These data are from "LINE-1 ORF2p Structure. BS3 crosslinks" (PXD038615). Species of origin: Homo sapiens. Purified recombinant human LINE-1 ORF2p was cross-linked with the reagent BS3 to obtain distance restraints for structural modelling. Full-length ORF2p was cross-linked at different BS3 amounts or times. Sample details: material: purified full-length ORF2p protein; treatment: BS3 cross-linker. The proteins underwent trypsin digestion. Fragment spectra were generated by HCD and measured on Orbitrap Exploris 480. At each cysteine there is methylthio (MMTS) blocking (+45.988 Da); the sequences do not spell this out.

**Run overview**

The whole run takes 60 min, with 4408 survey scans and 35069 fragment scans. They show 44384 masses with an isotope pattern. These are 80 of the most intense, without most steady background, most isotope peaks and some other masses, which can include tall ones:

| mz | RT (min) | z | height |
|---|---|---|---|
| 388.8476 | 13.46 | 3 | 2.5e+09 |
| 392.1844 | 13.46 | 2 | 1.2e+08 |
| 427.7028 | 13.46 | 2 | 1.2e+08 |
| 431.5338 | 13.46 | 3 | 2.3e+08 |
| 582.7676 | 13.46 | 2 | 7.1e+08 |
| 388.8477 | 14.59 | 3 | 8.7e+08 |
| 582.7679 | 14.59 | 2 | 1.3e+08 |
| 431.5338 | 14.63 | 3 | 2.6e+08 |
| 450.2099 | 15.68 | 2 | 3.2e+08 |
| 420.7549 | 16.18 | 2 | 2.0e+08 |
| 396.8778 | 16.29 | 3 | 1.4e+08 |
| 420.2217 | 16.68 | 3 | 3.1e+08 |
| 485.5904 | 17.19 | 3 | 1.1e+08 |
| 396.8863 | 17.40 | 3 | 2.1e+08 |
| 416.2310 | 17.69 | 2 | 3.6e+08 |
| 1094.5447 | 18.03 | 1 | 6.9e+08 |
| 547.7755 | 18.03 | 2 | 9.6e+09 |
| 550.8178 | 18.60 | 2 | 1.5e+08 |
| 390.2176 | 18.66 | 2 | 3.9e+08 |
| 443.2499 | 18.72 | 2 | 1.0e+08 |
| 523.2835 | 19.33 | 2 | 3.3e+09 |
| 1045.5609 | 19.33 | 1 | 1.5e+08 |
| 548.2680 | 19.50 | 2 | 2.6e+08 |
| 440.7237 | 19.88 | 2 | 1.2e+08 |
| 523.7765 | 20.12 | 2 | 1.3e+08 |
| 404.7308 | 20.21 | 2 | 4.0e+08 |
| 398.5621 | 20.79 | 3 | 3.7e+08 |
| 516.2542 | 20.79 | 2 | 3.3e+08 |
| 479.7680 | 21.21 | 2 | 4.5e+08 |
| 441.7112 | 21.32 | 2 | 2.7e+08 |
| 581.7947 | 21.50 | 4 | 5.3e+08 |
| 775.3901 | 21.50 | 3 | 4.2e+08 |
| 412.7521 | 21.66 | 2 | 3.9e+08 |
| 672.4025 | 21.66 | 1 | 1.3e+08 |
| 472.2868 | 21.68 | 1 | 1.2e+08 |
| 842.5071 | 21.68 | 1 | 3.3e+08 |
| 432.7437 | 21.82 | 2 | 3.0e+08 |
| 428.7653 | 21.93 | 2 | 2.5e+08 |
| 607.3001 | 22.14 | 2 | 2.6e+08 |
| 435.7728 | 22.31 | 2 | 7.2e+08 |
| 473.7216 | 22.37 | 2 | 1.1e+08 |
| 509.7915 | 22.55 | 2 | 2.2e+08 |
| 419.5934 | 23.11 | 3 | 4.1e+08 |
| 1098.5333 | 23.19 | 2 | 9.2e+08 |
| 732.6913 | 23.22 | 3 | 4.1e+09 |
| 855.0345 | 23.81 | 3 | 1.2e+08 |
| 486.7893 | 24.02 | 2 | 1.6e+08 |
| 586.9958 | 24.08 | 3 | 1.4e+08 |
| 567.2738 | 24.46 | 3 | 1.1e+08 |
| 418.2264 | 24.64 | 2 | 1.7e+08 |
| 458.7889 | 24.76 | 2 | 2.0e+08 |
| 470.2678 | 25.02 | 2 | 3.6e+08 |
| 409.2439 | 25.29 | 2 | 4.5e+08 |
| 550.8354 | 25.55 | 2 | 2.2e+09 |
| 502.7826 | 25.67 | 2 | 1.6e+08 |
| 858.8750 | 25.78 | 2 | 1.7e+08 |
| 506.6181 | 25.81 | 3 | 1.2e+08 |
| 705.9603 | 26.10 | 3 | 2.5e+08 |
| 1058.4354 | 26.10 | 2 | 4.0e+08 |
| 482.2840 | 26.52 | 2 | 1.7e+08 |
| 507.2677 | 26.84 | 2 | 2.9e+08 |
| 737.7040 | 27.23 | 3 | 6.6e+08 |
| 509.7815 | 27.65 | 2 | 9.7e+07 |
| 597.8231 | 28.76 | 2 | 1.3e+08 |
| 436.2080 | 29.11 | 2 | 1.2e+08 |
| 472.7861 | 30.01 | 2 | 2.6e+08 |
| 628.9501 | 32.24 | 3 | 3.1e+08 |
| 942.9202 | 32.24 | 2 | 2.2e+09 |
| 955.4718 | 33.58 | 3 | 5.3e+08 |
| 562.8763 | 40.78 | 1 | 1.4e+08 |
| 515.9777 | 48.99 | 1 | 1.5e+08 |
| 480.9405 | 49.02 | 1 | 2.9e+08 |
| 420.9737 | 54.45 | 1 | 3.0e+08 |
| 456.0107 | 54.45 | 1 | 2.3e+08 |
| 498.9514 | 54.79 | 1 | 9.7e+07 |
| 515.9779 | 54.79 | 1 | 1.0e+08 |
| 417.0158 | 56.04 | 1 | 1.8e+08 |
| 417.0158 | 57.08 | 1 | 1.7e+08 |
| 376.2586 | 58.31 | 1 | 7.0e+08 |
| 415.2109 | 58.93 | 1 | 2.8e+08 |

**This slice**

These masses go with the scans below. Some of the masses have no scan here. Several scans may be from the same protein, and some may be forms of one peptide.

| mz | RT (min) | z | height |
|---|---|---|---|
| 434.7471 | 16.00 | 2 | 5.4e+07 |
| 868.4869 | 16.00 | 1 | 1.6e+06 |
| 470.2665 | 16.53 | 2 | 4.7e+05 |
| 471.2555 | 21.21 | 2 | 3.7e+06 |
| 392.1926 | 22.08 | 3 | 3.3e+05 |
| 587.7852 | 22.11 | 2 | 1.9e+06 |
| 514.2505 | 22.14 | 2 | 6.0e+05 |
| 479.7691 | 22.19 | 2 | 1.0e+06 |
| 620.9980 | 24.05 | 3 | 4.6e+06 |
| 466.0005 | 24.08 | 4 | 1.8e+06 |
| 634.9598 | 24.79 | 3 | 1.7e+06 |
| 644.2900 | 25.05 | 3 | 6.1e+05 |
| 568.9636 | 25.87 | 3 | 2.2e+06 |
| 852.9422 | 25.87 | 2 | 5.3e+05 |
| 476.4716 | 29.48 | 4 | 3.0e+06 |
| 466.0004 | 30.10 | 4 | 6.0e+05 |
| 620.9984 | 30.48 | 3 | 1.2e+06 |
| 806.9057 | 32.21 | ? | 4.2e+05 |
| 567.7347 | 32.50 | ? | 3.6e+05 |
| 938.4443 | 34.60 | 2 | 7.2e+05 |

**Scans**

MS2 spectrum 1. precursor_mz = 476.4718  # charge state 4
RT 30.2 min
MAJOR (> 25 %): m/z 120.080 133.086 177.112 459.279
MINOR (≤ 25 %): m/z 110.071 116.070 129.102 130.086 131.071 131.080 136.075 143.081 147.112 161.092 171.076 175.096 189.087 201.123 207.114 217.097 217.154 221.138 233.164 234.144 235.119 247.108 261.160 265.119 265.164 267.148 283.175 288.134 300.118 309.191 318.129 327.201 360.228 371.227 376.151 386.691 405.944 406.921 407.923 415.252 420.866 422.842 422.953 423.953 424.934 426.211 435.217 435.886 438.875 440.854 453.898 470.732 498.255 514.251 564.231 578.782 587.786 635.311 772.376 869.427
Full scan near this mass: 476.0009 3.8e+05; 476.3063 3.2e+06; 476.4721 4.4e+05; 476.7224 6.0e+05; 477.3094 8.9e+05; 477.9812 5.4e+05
Candidate sequences:
1. STEYTFFSAPHHTYSK: 99%
From: LINE-1 retrotransposable element ORF2 protein (O00370)
Peak identities: imm(H) 110.071, imm(F) 120.080, y1-H2O 129.102, y1-NH3 130.086, imm(Y) 136.075, y1 147.112, a2 161.092, b2-H2O 171.076, b2 189.087, y2 234.144, b3-H2O 300.118, b3 318.129, y6++ 386.691, y7-H2O++ 426.211, y7++ 435.217, y8++ 470.732, y4 498.255, y9++ 514.251, b5-H2O 564.231, y10-H2O++ 578.782, y10++ 587.786, y5 635.311, y6 772.376, y7 869.427

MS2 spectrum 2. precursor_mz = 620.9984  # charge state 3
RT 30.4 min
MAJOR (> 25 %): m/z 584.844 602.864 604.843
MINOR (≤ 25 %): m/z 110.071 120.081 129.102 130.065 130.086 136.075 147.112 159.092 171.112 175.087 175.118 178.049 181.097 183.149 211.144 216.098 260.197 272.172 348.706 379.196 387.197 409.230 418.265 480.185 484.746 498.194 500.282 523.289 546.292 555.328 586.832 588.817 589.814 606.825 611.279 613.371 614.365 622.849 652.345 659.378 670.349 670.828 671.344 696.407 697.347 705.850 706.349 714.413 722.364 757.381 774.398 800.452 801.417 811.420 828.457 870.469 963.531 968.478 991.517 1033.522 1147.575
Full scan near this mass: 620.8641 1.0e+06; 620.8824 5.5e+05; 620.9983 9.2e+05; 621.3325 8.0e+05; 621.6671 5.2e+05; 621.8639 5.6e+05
Candidate sequences:
1. RTEIITNYLSDHSAIK: 99%
From: LINE-1 retrotransposable element ORF2 protein (O00370)
Peak identities: imm(H) 110.071, y1-H2O 129.102, y1-NH3 130.086, imm(Y) 136.075, y1 147.112, y2 260.197, b6-H2O++ 348.706, y7++ 379.196, b3 387.197, y4 418.265, b4 500.282, y5 555.328, b5 613.371, y6-H2O 652.345, y6 670.349, b6-H2O 696.407, b6 714.413, b12++ 722.364, y7 757.381, b7-NH3 811.420, b7 828.457, y8 870.469, b8 991.517, y9 1033.522, y10 1147.575

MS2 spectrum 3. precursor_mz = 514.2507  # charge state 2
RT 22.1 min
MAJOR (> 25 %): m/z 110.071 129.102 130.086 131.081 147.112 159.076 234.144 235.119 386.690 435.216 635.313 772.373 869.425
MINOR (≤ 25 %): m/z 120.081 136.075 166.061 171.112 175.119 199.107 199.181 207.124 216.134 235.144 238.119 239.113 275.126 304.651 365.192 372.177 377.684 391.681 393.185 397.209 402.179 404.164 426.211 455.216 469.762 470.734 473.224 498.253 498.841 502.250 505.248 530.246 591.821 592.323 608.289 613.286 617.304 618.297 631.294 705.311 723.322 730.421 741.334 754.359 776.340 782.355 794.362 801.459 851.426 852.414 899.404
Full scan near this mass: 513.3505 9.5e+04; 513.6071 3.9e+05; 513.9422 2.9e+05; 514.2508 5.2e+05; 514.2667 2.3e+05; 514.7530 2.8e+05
Relative to scan 1, this peptide measures about 875.37 Da lighter. The peaks in common include scan 1's y2, y4, y5, y6, y6++, y7, y7++ and y8++.
Candidate sequences:
1. SAPHHTYSK: 99%
From: LINE-1 retrotransposable element ORF2 protein (O00370)
Peak identities: imm(H) 110.071, y1-H2O 129.102, y1-NH3 130.086, a2 131.081, imm(Y) 136.075, y1 147.112, b2 159.076, PH-CO internal 207.124, y2-H2O 216.134, y2 234.144, PH internal 235.119, b3-H2O 238.119, HT internal 239.113, HH internal 275.126, a4 365.192, PHH internal 372.177, y6-H2O++ 377.684, y6++ 386.690, b4 393.185, y3 397.209, HTY internal 402.179, y7-H2O++ 426.211, y7++ 435.216, y8++ 470.734, PHHT internal 473.224, y4 498.253, a5 502.250, prec-H2O++ 505.248, b5 530.246, b6-H2O 613.286, y5-H2O 617.304, b6 631.294, y5 635.313, PHHTYS internal 723.322, y6-H2O 754.359, y6 772.373, b7-H2O 776.340, b7 794.362, y7 869.425

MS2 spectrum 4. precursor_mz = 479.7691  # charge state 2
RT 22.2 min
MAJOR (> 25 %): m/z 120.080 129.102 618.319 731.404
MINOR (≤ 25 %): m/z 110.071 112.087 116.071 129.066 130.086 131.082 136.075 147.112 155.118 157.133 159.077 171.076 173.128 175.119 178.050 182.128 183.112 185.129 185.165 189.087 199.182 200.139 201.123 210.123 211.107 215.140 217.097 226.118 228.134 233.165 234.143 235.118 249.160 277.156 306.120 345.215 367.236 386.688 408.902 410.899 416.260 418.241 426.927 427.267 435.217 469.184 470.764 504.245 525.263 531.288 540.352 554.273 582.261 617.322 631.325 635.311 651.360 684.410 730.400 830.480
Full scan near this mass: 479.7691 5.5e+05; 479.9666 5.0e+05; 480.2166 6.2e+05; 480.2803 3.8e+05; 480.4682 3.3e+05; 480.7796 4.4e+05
Candidate sequences:
1. QVLSDLQR: 99%
From: LINE-1 retrotransposable element ORF2 protein (O00370)
Peak identities: imm(R-NH3) 112.087, y1 175.119, a2 200.139, b2-H2O 210.123, b2-NH3 211.107, b2 228.134, y3 416.260, prec-H2O++ 470.764, b5-H2O 525.263, y4 531.288, y5 618.319, y6 731.404, y7 830.480

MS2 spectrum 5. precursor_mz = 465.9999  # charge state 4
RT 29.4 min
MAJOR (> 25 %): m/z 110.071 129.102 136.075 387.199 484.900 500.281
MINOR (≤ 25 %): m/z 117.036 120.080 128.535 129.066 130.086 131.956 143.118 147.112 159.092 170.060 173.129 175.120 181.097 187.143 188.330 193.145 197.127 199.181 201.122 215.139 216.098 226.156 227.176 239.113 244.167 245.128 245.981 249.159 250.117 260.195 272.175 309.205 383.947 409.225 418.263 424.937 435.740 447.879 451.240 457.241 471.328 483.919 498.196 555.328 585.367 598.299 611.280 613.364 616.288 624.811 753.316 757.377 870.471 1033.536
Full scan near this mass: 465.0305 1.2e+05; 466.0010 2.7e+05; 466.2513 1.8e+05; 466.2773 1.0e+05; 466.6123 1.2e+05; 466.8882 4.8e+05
Same neutral mass as scan 2, in a different charge state. Shared peaks include that scan's b5, y1, y2, y4, y5, y7, y8 and y9.
Candidate sequences:
1. RTEIITNYLSDHSAIK: 99%
From: LINE-1 retrotransposable element ORF2 protein (O00370)
Peak identities: imm(H) 110.071, y1-H2O 129.102, y1-NH3 130.086, imm(Y) 136.075, y1 147.112, y4-NH3++ 201.122, y2 260.195, b3 387.199, y4 418.263, y8++ 435.740, b4 500.281, y5 555.328, a5 585.367, b5 613.364, y11++ 624.811, y7 757.377, y8 870.471, y9 1033.536

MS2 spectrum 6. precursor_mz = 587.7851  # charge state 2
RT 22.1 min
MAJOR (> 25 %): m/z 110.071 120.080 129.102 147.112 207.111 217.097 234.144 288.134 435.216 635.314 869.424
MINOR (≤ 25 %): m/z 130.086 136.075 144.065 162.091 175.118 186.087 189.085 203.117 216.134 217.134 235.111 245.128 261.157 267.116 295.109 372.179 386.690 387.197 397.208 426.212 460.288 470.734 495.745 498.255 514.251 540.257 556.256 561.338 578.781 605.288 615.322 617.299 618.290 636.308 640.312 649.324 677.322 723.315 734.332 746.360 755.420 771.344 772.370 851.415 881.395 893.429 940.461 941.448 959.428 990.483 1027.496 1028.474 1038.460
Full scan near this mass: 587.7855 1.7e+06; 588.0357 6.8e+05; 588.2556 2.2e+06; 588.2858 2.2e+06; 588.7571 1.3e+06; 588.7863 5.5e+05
Against scan 3, the neutral mass is about 147.07 Da heavier. The two peak together, so the shorter may have broken off the longer in the ion source. Recurring here: scan 3's y3, y4, y5, y6, y6++, y7, y7++ and y8++. Moved by the same mass: that scan's b4 to 540.257 (b5 here).
Candidate sequences:
1. FSAPHHTYSK: 99%
From: LINE-1 retrotransposable element ORF2 protein (O00370)
Peak identities: imm(H) 110.071, imm(F) 120.080, y1-H2O 129.102, y1-NH3 130.086, imm(Y) 136.075, y1 147.112, a2 207.111, y2-H2O 216.134, b2-H2O 217.097, y2 234.144, b2 235.111, b3-H2O 288.134, PHH internal 372.179, y6++ 386.690, y3 397.208, y7-H2O++ 426.212, y7++ 435.216, y8++ 470.734, y4 498.255, y9++ 514.251, b5 540.257, prec-H2O++ 578.781, y5-H2O 617.299, y5-NH3 618.290, y5 635.314, y6 772.370, y7-H2O 851.415, y7 869.424, y8 940.461, y9 1027.496

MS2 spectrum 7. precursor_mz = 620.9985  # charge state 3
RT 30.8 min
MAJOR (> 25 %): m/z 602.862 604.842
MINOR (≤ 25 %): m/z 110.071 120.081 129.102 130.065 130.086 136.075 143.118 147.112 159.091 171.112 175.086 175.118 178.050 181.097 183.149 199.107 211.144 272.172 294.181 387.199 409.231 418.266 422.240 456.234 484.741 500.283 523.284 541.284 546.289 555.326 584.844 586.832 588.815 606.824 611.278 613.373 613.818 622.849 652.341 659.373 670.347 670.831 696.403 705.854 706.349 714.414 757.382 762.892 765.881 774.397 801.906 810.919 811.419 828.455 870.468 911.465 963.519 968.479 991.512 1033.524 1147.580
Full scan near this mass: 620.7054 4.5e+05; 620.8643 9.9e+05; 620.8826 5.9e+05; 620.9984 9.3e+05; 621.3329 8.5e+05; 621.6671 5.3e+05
Same precursor as scan 2 and at about the same time. Recurring here: scan 2's y1, y4, y5, y6, y7, y8, y9 and y10.
Candidate sequences:
1. RTEIITNYLSDHSAIK: 99%
From: LINE-1 retrotransposable element ORF2 protein (O00370)
Peak identities: imm(H) 110.071, y1-H2O 129.102, y1-NH3 130.086, imm(Y) 136.075, y1 147.112, b3 387.199, y4 418.266, b4 500.283, y5 555.326, b5 613.373, y6-H2O 652.341, y6 670.347, b6-H2O 696.403, b6 714.414, y7 757.382, b13++ 765.881, b7-NH3 811.419, b7 828.455, y8 870.468, a8 963.519, b8 991.512, y9 1033.524, y10 1147.580

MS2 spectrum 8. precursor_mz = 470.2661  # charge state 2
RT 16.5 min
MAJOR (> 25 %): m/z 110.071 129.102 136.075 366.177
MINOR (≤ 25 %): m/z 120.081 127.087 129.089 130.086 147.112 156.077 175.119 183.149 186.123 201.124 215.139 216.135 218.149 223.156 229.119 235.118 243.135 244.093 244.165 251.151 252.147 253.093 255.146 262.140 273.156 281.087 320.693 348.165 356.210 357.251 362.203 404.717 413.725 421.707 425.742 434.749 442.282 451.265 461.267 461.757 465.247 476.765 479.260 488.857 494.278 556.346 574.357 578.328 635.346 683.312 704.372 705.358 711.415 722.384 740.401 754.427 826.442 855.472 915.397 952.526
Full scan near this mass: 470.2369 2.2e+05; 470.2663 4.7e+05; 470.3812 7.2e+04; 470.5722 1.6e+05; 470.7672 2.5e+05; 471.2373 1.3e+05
Candidate sequences:
1. IDHIVGSKA: 99%
From: LINE-1 retrotransposable element ORF2 protein (O00370)
Peak identities: imm(H) 110.071, a2 201.124, SK internal 216.135, y2 218.149, HI-CO internal 223.156, b2 229.119, HI internal 251.151, DH internal 253.093, GSK-H2O internal 255.146, GSK internal 273.156, b3-H2O 348.165, y7++ 356.210, y4 362.203, b3 366.177, y8-H2O++ 404.717, y8++ 413.725, b8++ 425.742, a4 451.265, y5 461.267, prec-NH3++ 461.757, DHIV internal 465.247, b4 479.260, y6-H2O 556.346, y6 574.357, b5 578.328, b6 635.346, b7-H2O 704.372, y7 711.415, b7 722.384, y8 826.442

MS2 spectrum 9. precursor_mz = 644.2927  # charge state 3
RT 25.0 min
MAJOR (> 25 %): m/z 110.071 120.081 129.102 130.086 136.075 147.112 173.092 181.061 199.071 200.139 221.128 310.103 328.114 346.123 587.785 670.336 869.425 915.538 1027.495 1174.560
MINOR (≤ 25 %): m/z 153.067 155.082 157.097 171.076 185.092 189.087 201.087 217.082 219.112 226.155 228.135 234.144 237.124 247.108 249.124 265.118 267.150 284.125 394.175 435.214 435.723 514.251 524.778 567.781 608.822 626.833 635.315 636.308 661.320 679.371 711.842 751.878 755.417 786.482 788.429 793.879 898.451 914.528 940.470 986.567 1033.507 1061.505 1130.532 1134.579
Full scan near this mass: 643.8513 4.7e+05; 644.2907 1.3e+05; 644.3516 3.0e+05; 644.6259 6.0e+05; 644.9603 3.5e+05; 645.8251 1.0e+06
Against scan 1, this peptide measures about 28.00 Da heavier. Shared peaks include scan 1's y1, y2, y5, y7, y7++, y9++ and y10++. Moved by the same mass: that scan's b2 to 217.082, b3 to 346.123.
Candidate sequences:
1. (+27.99)-STEYTFFSAPHHTYSK: 90%
From: LINE-1 retrotransposable element ORF2 protein (O00370)
Peak identities: imm(H) 110.071, imm(F) 120.081, y1-H2O 129.102, y1-NH3 130.086, imm(Y) 136.075, y1 147.112, a2 189.087, b2-H2O 199.071, b2 217.082, TF-CO internal 221.128, y2 234.144, YT-CO internal 237.124, YT-H2O internal 247.108, TF internal 249.124, YT internal 265.118, b3-H2O 328.114, b3 346.123, y7++ 435.214, y9++ 514.251, y10++ 587.785, y5 635.315, y11++ 661.320, y12++ 711.842, y7 869.425, y8 940.470, y9 1027.495, y10 1174.560

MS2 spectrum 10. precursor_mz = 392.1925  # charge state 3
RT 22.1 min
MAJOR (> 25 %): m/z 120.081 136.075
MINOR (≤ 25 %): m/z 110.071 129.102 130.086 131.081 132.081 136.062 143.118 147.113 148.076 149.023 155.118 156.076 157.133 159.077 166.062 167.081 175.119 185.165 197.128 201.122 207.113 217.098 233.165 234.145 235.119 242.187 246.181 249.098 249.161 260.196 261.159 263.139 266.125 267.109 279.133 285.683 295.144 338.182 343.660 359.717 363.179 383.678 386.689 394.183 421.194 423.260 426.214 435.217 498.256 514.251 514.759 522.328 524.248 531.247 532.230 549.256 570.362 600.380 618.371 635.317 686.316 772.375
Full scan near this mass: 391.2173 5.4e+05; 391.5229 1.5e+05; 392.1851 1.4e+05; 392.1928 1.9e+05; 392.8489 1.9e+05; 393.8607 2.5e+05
Same neutral mass as scan 6, in a different charge state and at about the same time. The peaks in common include that scan's y1, y2, y4, y5, y6, y6++, y7++ and y9++.
Candidate sequences:
1. FSAPHHTYSK: 99%
From: LINE-1 retrotransposable element ORF2 protein (O00370)
Peak identities: imm(H) 110.071, imm(F) 120.081, y1-H2O 129.102, y1-NH3 130.086, SA-CO internal 131.081, imm(Y) 136.075, y1 147.113, SA internal 159.077, a2 207.113, b2-H2O 217.098, y2 234.145, PH internal 235.119, y6++ 386.689, y7-H2O++ 426.214, y7++ 435.217, y4 498.256, y9++ 514.251, y5 635.317, y6 772.375

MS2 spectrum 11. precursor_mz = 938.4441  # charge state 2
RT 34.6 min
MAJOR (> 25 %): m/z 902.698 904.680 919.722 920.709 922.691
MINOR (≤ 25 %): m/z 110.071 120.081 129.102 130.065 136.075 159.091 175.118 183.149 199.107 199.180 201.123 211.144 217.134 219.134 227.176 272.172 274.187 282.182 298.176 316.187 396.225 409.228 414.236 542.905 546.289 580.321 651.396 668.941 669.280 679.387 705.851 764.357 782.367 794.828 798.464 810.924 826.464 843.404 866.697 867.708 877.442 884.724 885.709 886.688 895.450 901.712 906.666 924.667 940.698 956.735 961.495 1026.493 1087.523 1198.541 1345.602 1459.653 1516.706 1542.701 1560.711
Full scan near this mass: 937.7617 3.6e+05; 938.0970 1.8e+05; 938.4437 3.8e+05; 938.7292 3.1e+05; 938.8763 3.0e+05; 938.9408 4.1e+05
Candidate sequences:
1. DLDSHTLIMGDFNTPLS: 99%
From: LINE-1 retrotransposable element ORF2 protein (O00370)
Peak identities: imm(H) 110.071, imm(F) 120.081, a2 201.123, y2 219.134, y3-H2O 298.176, y3 316.187, b6 669.280, b7-H2O 764.357, b7 782.367, b8-H2O 877.442, b8 895.450, b9 1026.493, b11 1198.541, b12 1345.602, b13 1459.653, b14-H2O 1542.701, b14 1560.711

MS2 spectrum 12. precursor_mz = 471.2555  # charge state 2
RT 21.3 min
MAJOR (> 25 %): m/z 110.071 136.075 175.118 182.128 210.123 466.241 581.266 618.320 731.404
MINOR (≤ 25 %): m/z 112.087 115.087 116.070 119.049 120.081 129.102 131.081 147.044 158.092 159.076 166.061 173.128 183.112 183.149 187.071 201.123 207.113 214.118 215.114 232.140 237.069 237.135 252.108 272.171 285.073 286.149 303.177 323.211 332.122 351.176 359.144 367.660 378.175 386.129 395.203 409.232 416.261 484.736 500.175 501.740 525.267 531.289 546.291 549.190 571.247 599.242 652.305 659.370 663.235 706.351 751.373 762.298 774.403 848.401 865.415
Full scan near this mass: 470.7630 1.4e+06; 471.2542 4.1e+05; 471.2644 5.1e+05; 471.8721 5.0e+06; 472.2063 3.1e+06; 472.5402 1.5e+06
Relative to scan 4, the neutral mass is about 17.03 Da lighter. Recurring here: that scan's y1, y3, y4, y5 and y6.
Candidate sequences:
1. (-17.03)-QVLSDLQR: 99%
From: LINE-1 retrotransposable element ORF2 protein (O00370)
Peak identities: imm(R-NH3) 112.087, y1-NH3 158.092, y1 175.118, a2 183.112, y2-NH3 286.149, y2 303.177, y3 416.261, y4 531.289, y5 618.320, y6 731.404

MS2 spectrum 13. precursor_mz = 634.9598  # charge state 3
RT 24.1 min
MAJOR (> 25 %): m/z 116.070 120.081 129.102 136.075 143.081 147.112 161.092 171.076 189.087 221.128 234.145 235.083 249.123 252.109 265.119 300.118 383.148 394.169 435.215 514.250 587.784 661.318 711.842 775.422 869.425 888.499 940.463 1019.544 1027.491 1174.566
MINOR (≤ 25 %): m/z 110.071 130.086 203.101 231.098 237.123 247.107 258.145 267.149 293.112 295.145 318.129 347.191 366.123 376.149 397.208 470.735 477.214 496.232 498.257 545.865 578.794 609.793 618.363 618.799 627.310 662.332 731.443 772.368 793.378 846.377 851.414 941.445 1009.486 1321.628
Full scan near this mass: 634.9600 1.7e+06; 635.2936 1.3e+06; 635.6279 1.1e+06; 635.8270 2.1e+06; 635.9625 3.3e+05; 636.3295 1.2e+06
Same neutral mass as scan 1, in a different charge state, but 6 min earlier. The peaks in common include that scan's y2, y4, y6, y7, y7++, y8++, y9++ and y10++.
Candidate sequences:
1. STEYTFFSAPHHTYSK: 99%
From: LINE-1 retrotransposable element ORF2 protein (O00370)
Peak identities: imm(H) 110.071, imm(F) 120.081, y1-H2O 129.102, y1-NH3 130.086, imm(Y) 136.075, y1 147.112, a2 161.092, b2-H2O 171.076, b2 189.087, TE-CO internal 203.101, TF-CO internal 221.128, TE internal 231.098, y2 234.145, YT-CO internal 237.123, YT-H2O internal 247.107, TF internal 249.123, YT internal 265.119, FF-CO internal 267.149, EY internal 293.112, FF internal 295.145, b3-H2O 300.118, b3 318.129, y3 397.208, y7++ 435.215, y8++ 470.735, y4 498.257, y9++ 514.250, y10++ 587.784, y11++ 661.318, y12++ 711.842, y6 772.368, y13++ 793.378, y7-H2O 851.414, y7 869.425, y8 940.463, y9-H2O 1009.486, y9 1027.491, y10 1174.566, y11 1321.628

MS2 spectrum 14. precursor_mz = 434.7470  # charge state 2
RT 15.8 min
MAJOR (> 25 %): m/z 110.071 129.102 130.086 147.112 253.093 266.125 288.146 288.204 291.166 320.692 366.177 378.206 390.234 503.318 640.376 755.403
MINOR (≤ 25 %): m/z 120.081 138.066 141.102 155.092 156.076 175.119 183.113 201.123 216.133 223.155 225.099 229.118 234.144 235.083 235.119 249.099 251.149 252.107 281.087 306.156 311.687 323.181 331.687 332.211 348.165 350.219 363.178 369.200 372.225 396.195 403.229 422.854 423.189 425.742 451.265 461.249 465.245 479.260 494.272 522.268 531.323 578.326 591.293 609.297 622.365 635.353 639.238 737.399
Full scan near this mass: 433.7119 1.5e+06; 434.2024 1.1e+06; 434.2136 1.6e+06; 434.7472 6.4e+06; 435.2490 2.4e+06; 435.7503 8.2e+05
Relative to scan 8, this peptide measures about 71.04 Da lighter. Recurring here: scan 8's b2, b3, b4, b5 and b6. Shifted by that mass: that scan's y2 to 147.112 (y1 here), y4 to 291.166 (y3 here), y5 to 390.234 (y4 here), y6 to 503.318 (y5 here), y7 to 640.376 (y6 here).
Candidate sequences:
1. IDHIVGSK: 99%
From: LINE-1 retrotransposable element ORF2 protein (O00370)
Peak identities: imm(H) 110.071, y1-H2O 129.102, y1-NH3 130.086, y1 147.112, a2 201.123, y2-H2O 216.133, HI-CO internal 223.155, DH-CO internal 225.099, b2 229.118, y2 234.144, HI internal 251.149, DH internal 253.093, y3 291.166, y6-H2O++ 311.687, y6++ 320.692, b3-H2O 348.165, HIV internal 350.219, b3 366.177, y7-H2O++ 369.200, y4-H2O 372.225, y7++ 378.206, y4 390.234, prec-H2O++ 425.742, a4 451.265, b4-H2O 461.249, DHIV internal 465.245, b4 479.260, y5 503.318, b5 578.326, y6-H2O 622.365, b6 635.353, y6 640.376, y7-H2O 737.399, y7 755.403

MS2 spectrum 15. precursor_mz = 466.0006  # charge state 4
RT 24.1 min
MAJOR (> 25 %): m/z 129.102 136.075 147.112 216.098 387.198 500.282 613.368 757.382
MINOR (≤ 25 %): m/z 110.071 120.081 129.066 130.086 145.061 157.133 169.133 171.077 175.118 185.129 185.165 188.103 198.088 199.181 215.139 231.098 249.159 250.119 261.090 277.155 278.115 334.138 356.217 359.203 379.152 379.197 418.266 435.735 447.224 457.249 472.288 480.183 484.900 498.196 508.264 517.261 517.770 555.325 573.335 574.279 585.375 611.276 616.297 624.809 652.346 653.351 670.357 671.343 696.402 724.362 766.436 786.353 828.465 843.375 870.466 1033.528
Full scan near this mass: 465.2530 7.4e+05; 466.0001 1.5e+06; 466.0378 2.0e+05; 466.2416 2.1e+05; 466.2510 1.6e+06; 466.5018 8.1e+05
Same neutral mass as scan 2, in a different charge state, but 6 min earlier. The peaks in common include that scan's y1, y4, y5, y6, y7, y7++, y8 and y9.
Candidate sequences:
1. RTEIITNYLSDHSAIK: 99%
From: LINE-1 retrotransposable element ORF2 protein (O00370)
Peak identities: imm(H) 110.071, y1-H2O 129.102, y1-NH3 130.086, imm(Y) 136.075, y1 147.112, AI-CO internal 157.133, AI internal 185.129, TN-CO internal 188.103, TN-H2O internal 198.088, IT internal 215.139, TN internal 216.098, TE internal 231.098, YL-CO internal 249.159, NY-CO internal 250.119, YL internal 277.155, NY internal 278.115, EII internal 356.217, a3 359.203, y7++ 379.197, b3 387.198, y4 418.266, y8++ 435.735, a4 472.288, b4 500.282, y9-H2O++ 508.264, y9++ 517.261, y5 555.325, a5 585.375, b5 613.368, y11-NH3++ 616.297, y11++ 624.809, y6-H2O 652.346, y6 670.357, b6-H2O 696.402, y7 757.382, b7 828.465, y8 870.466, y9 1033.528

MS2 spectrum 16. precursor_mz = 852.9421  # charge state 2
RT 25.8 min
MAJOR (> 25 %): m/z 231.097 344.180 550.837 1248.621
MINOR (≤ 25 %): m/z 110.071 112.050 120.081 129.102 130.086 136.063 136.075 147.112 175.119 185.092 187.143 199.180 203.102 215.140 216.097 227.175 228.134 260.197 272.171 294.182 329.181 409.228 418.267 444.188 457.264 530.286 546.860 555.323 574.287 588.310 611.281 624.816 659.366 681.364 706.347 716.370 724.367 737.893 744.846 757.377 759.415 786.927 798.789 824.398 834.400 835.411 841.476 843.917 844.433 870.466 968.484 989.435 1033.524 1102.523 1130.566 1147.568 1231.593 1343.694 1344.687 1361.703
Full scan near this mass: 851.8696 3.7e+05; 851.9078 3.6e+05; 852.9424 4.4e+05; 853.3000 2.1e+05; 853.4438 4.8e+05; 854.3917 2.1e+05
Against scan 5, this peptide measures about 156.10 Da lighter. The peaks in common include that scan's y1, y2, y4, y5, y7, y8, y9 and y11++. Shifted by that mass: that scan's b3 to 231.097 (b2 here), b4 to 344.180 (b3 here), b5 to 457.264 (b4 here).
Candidate sequences:
1. TEIITNYLSDHSAIK: 99%
From: LINE-1 retrotransposable element ORF2 protein (O00370)
Peak identities: imm(H) 110.071, y1-H2O 129.102, y1-NH3 130.086, imm(Y) 136.075, y1 147.112, IT-CO internal 187.143, II-CO internal 199.180, a2 203.102, IT internal 215.140, TN internal 216.097, II internal 227.175, b2 231.097, y2 260.197, ITN internal 329.181, b3 344.180, y4 418.267, b4 457.264, y5 555.323, y10++ 574.287, y11++ 624.816, y12++ 681.364, y13++ 737.893, y7 757.377, b7 835.411, prec-NH3++ 844.433, y8 870.466, y9 1033.524, y10 1147.568, y11-NH3 1231.593, y11 1248.621, y12-H2O 1343.694, y12-NH3 1344.687, y12 1361.703

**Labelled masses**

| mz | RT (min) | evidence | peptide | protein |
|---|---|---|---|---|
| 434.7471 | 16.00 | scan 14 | IDHIVGSK | LINE-1 retrotransposable element ORF2 protein (O00370) |
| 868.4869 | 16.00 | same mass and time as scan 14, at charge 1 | IDHIVGSK | LINE-1 retrotransposable element ORF2 protein (O00370) |
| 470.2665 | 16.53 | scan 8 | IDHIVGSKA | LINE-1 retrotransposable element ORF2 protein (O00370) |
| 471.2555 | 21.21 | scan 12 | (-17.03)-QVLSDLQR | LINE-1 retrotransposable element ORF2 protein (O00370) |
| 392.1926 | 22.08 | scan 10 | FSAPHHTYSK | LINE-1 retrotransposable element ORF2 protein (O00370) |
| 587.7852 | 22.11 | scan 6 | FSAPHHTYSK | LINE-1 retrotransposable element ORF2 protein (O00370) |
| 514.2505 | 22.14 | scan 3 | SAPHHTYSK | LINE-1 retrotransposable element ORF2 protein (O00370) |
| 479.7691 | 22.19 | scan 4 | QVLSDLQR | LINE-1 retrotransposable element ORF2 protein (O00370) |
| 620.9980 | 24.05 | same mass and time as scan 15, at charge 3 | RTEIITNYLSDHSAIK | LINE-1 retrotransposable element ORF2 protein (O00370) |
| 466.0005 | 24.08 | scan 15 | RTEIITNYLSDHSAIK | LINE-1 retrotransposable element ORF2 protein (O00370) |
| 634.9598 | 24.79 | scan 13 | STEYTFFSAPHHTYSK | LINE-1 retrotransposable element ORF2 protein (O00370) |
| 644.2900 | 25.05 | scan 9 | (+27.99)-STEYTFFSAPHHTYSK | LINE-1 retrotransposable element ORF2 protein (O00370) |
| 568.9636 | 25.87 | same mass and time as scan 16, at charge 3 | TEIITNYLSDHSAIK | LINE-1 retrotransposable element ORF2 protein (O00370) |
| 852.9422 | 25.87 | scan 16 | TEIITNYLSDHSAIK | LINE-1 retrotransposable element ORF2 protein (O00370) |
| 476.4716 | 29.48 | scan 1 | STEYTFFSAPHHTYSK | LINE-1 retrotransposable element ORF2 protein (O00370) |
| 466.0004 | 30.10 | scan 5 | RTEIITNYLSDHSAIK | LINE-1 retrotransposable element ORF2 protein (O00370) |
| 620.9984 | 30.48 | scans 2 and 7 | RTEIITNYLSDHSAIK | LINE-1 retrotransposable element ORF2 protein (O00370) |
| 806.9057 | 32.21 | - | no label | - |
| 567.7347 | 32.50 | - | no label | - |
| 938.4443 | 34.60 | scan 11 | DLDSHTLIMGDFNTPLS | LINE-1 retrotransposable element ORF2 protein (O00370) |

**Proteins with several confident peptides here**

- Scans 1, 2, 3, 4, 5, 6, 7, 8, 9, 10, 11, 12, 13, 14, 15 and 16: 9 peptides of LINE-1 retrotransposable element ORF2 protein (O00370). These scans cover residues 127-151, 188-212 and 219-234 of its 1275 residues.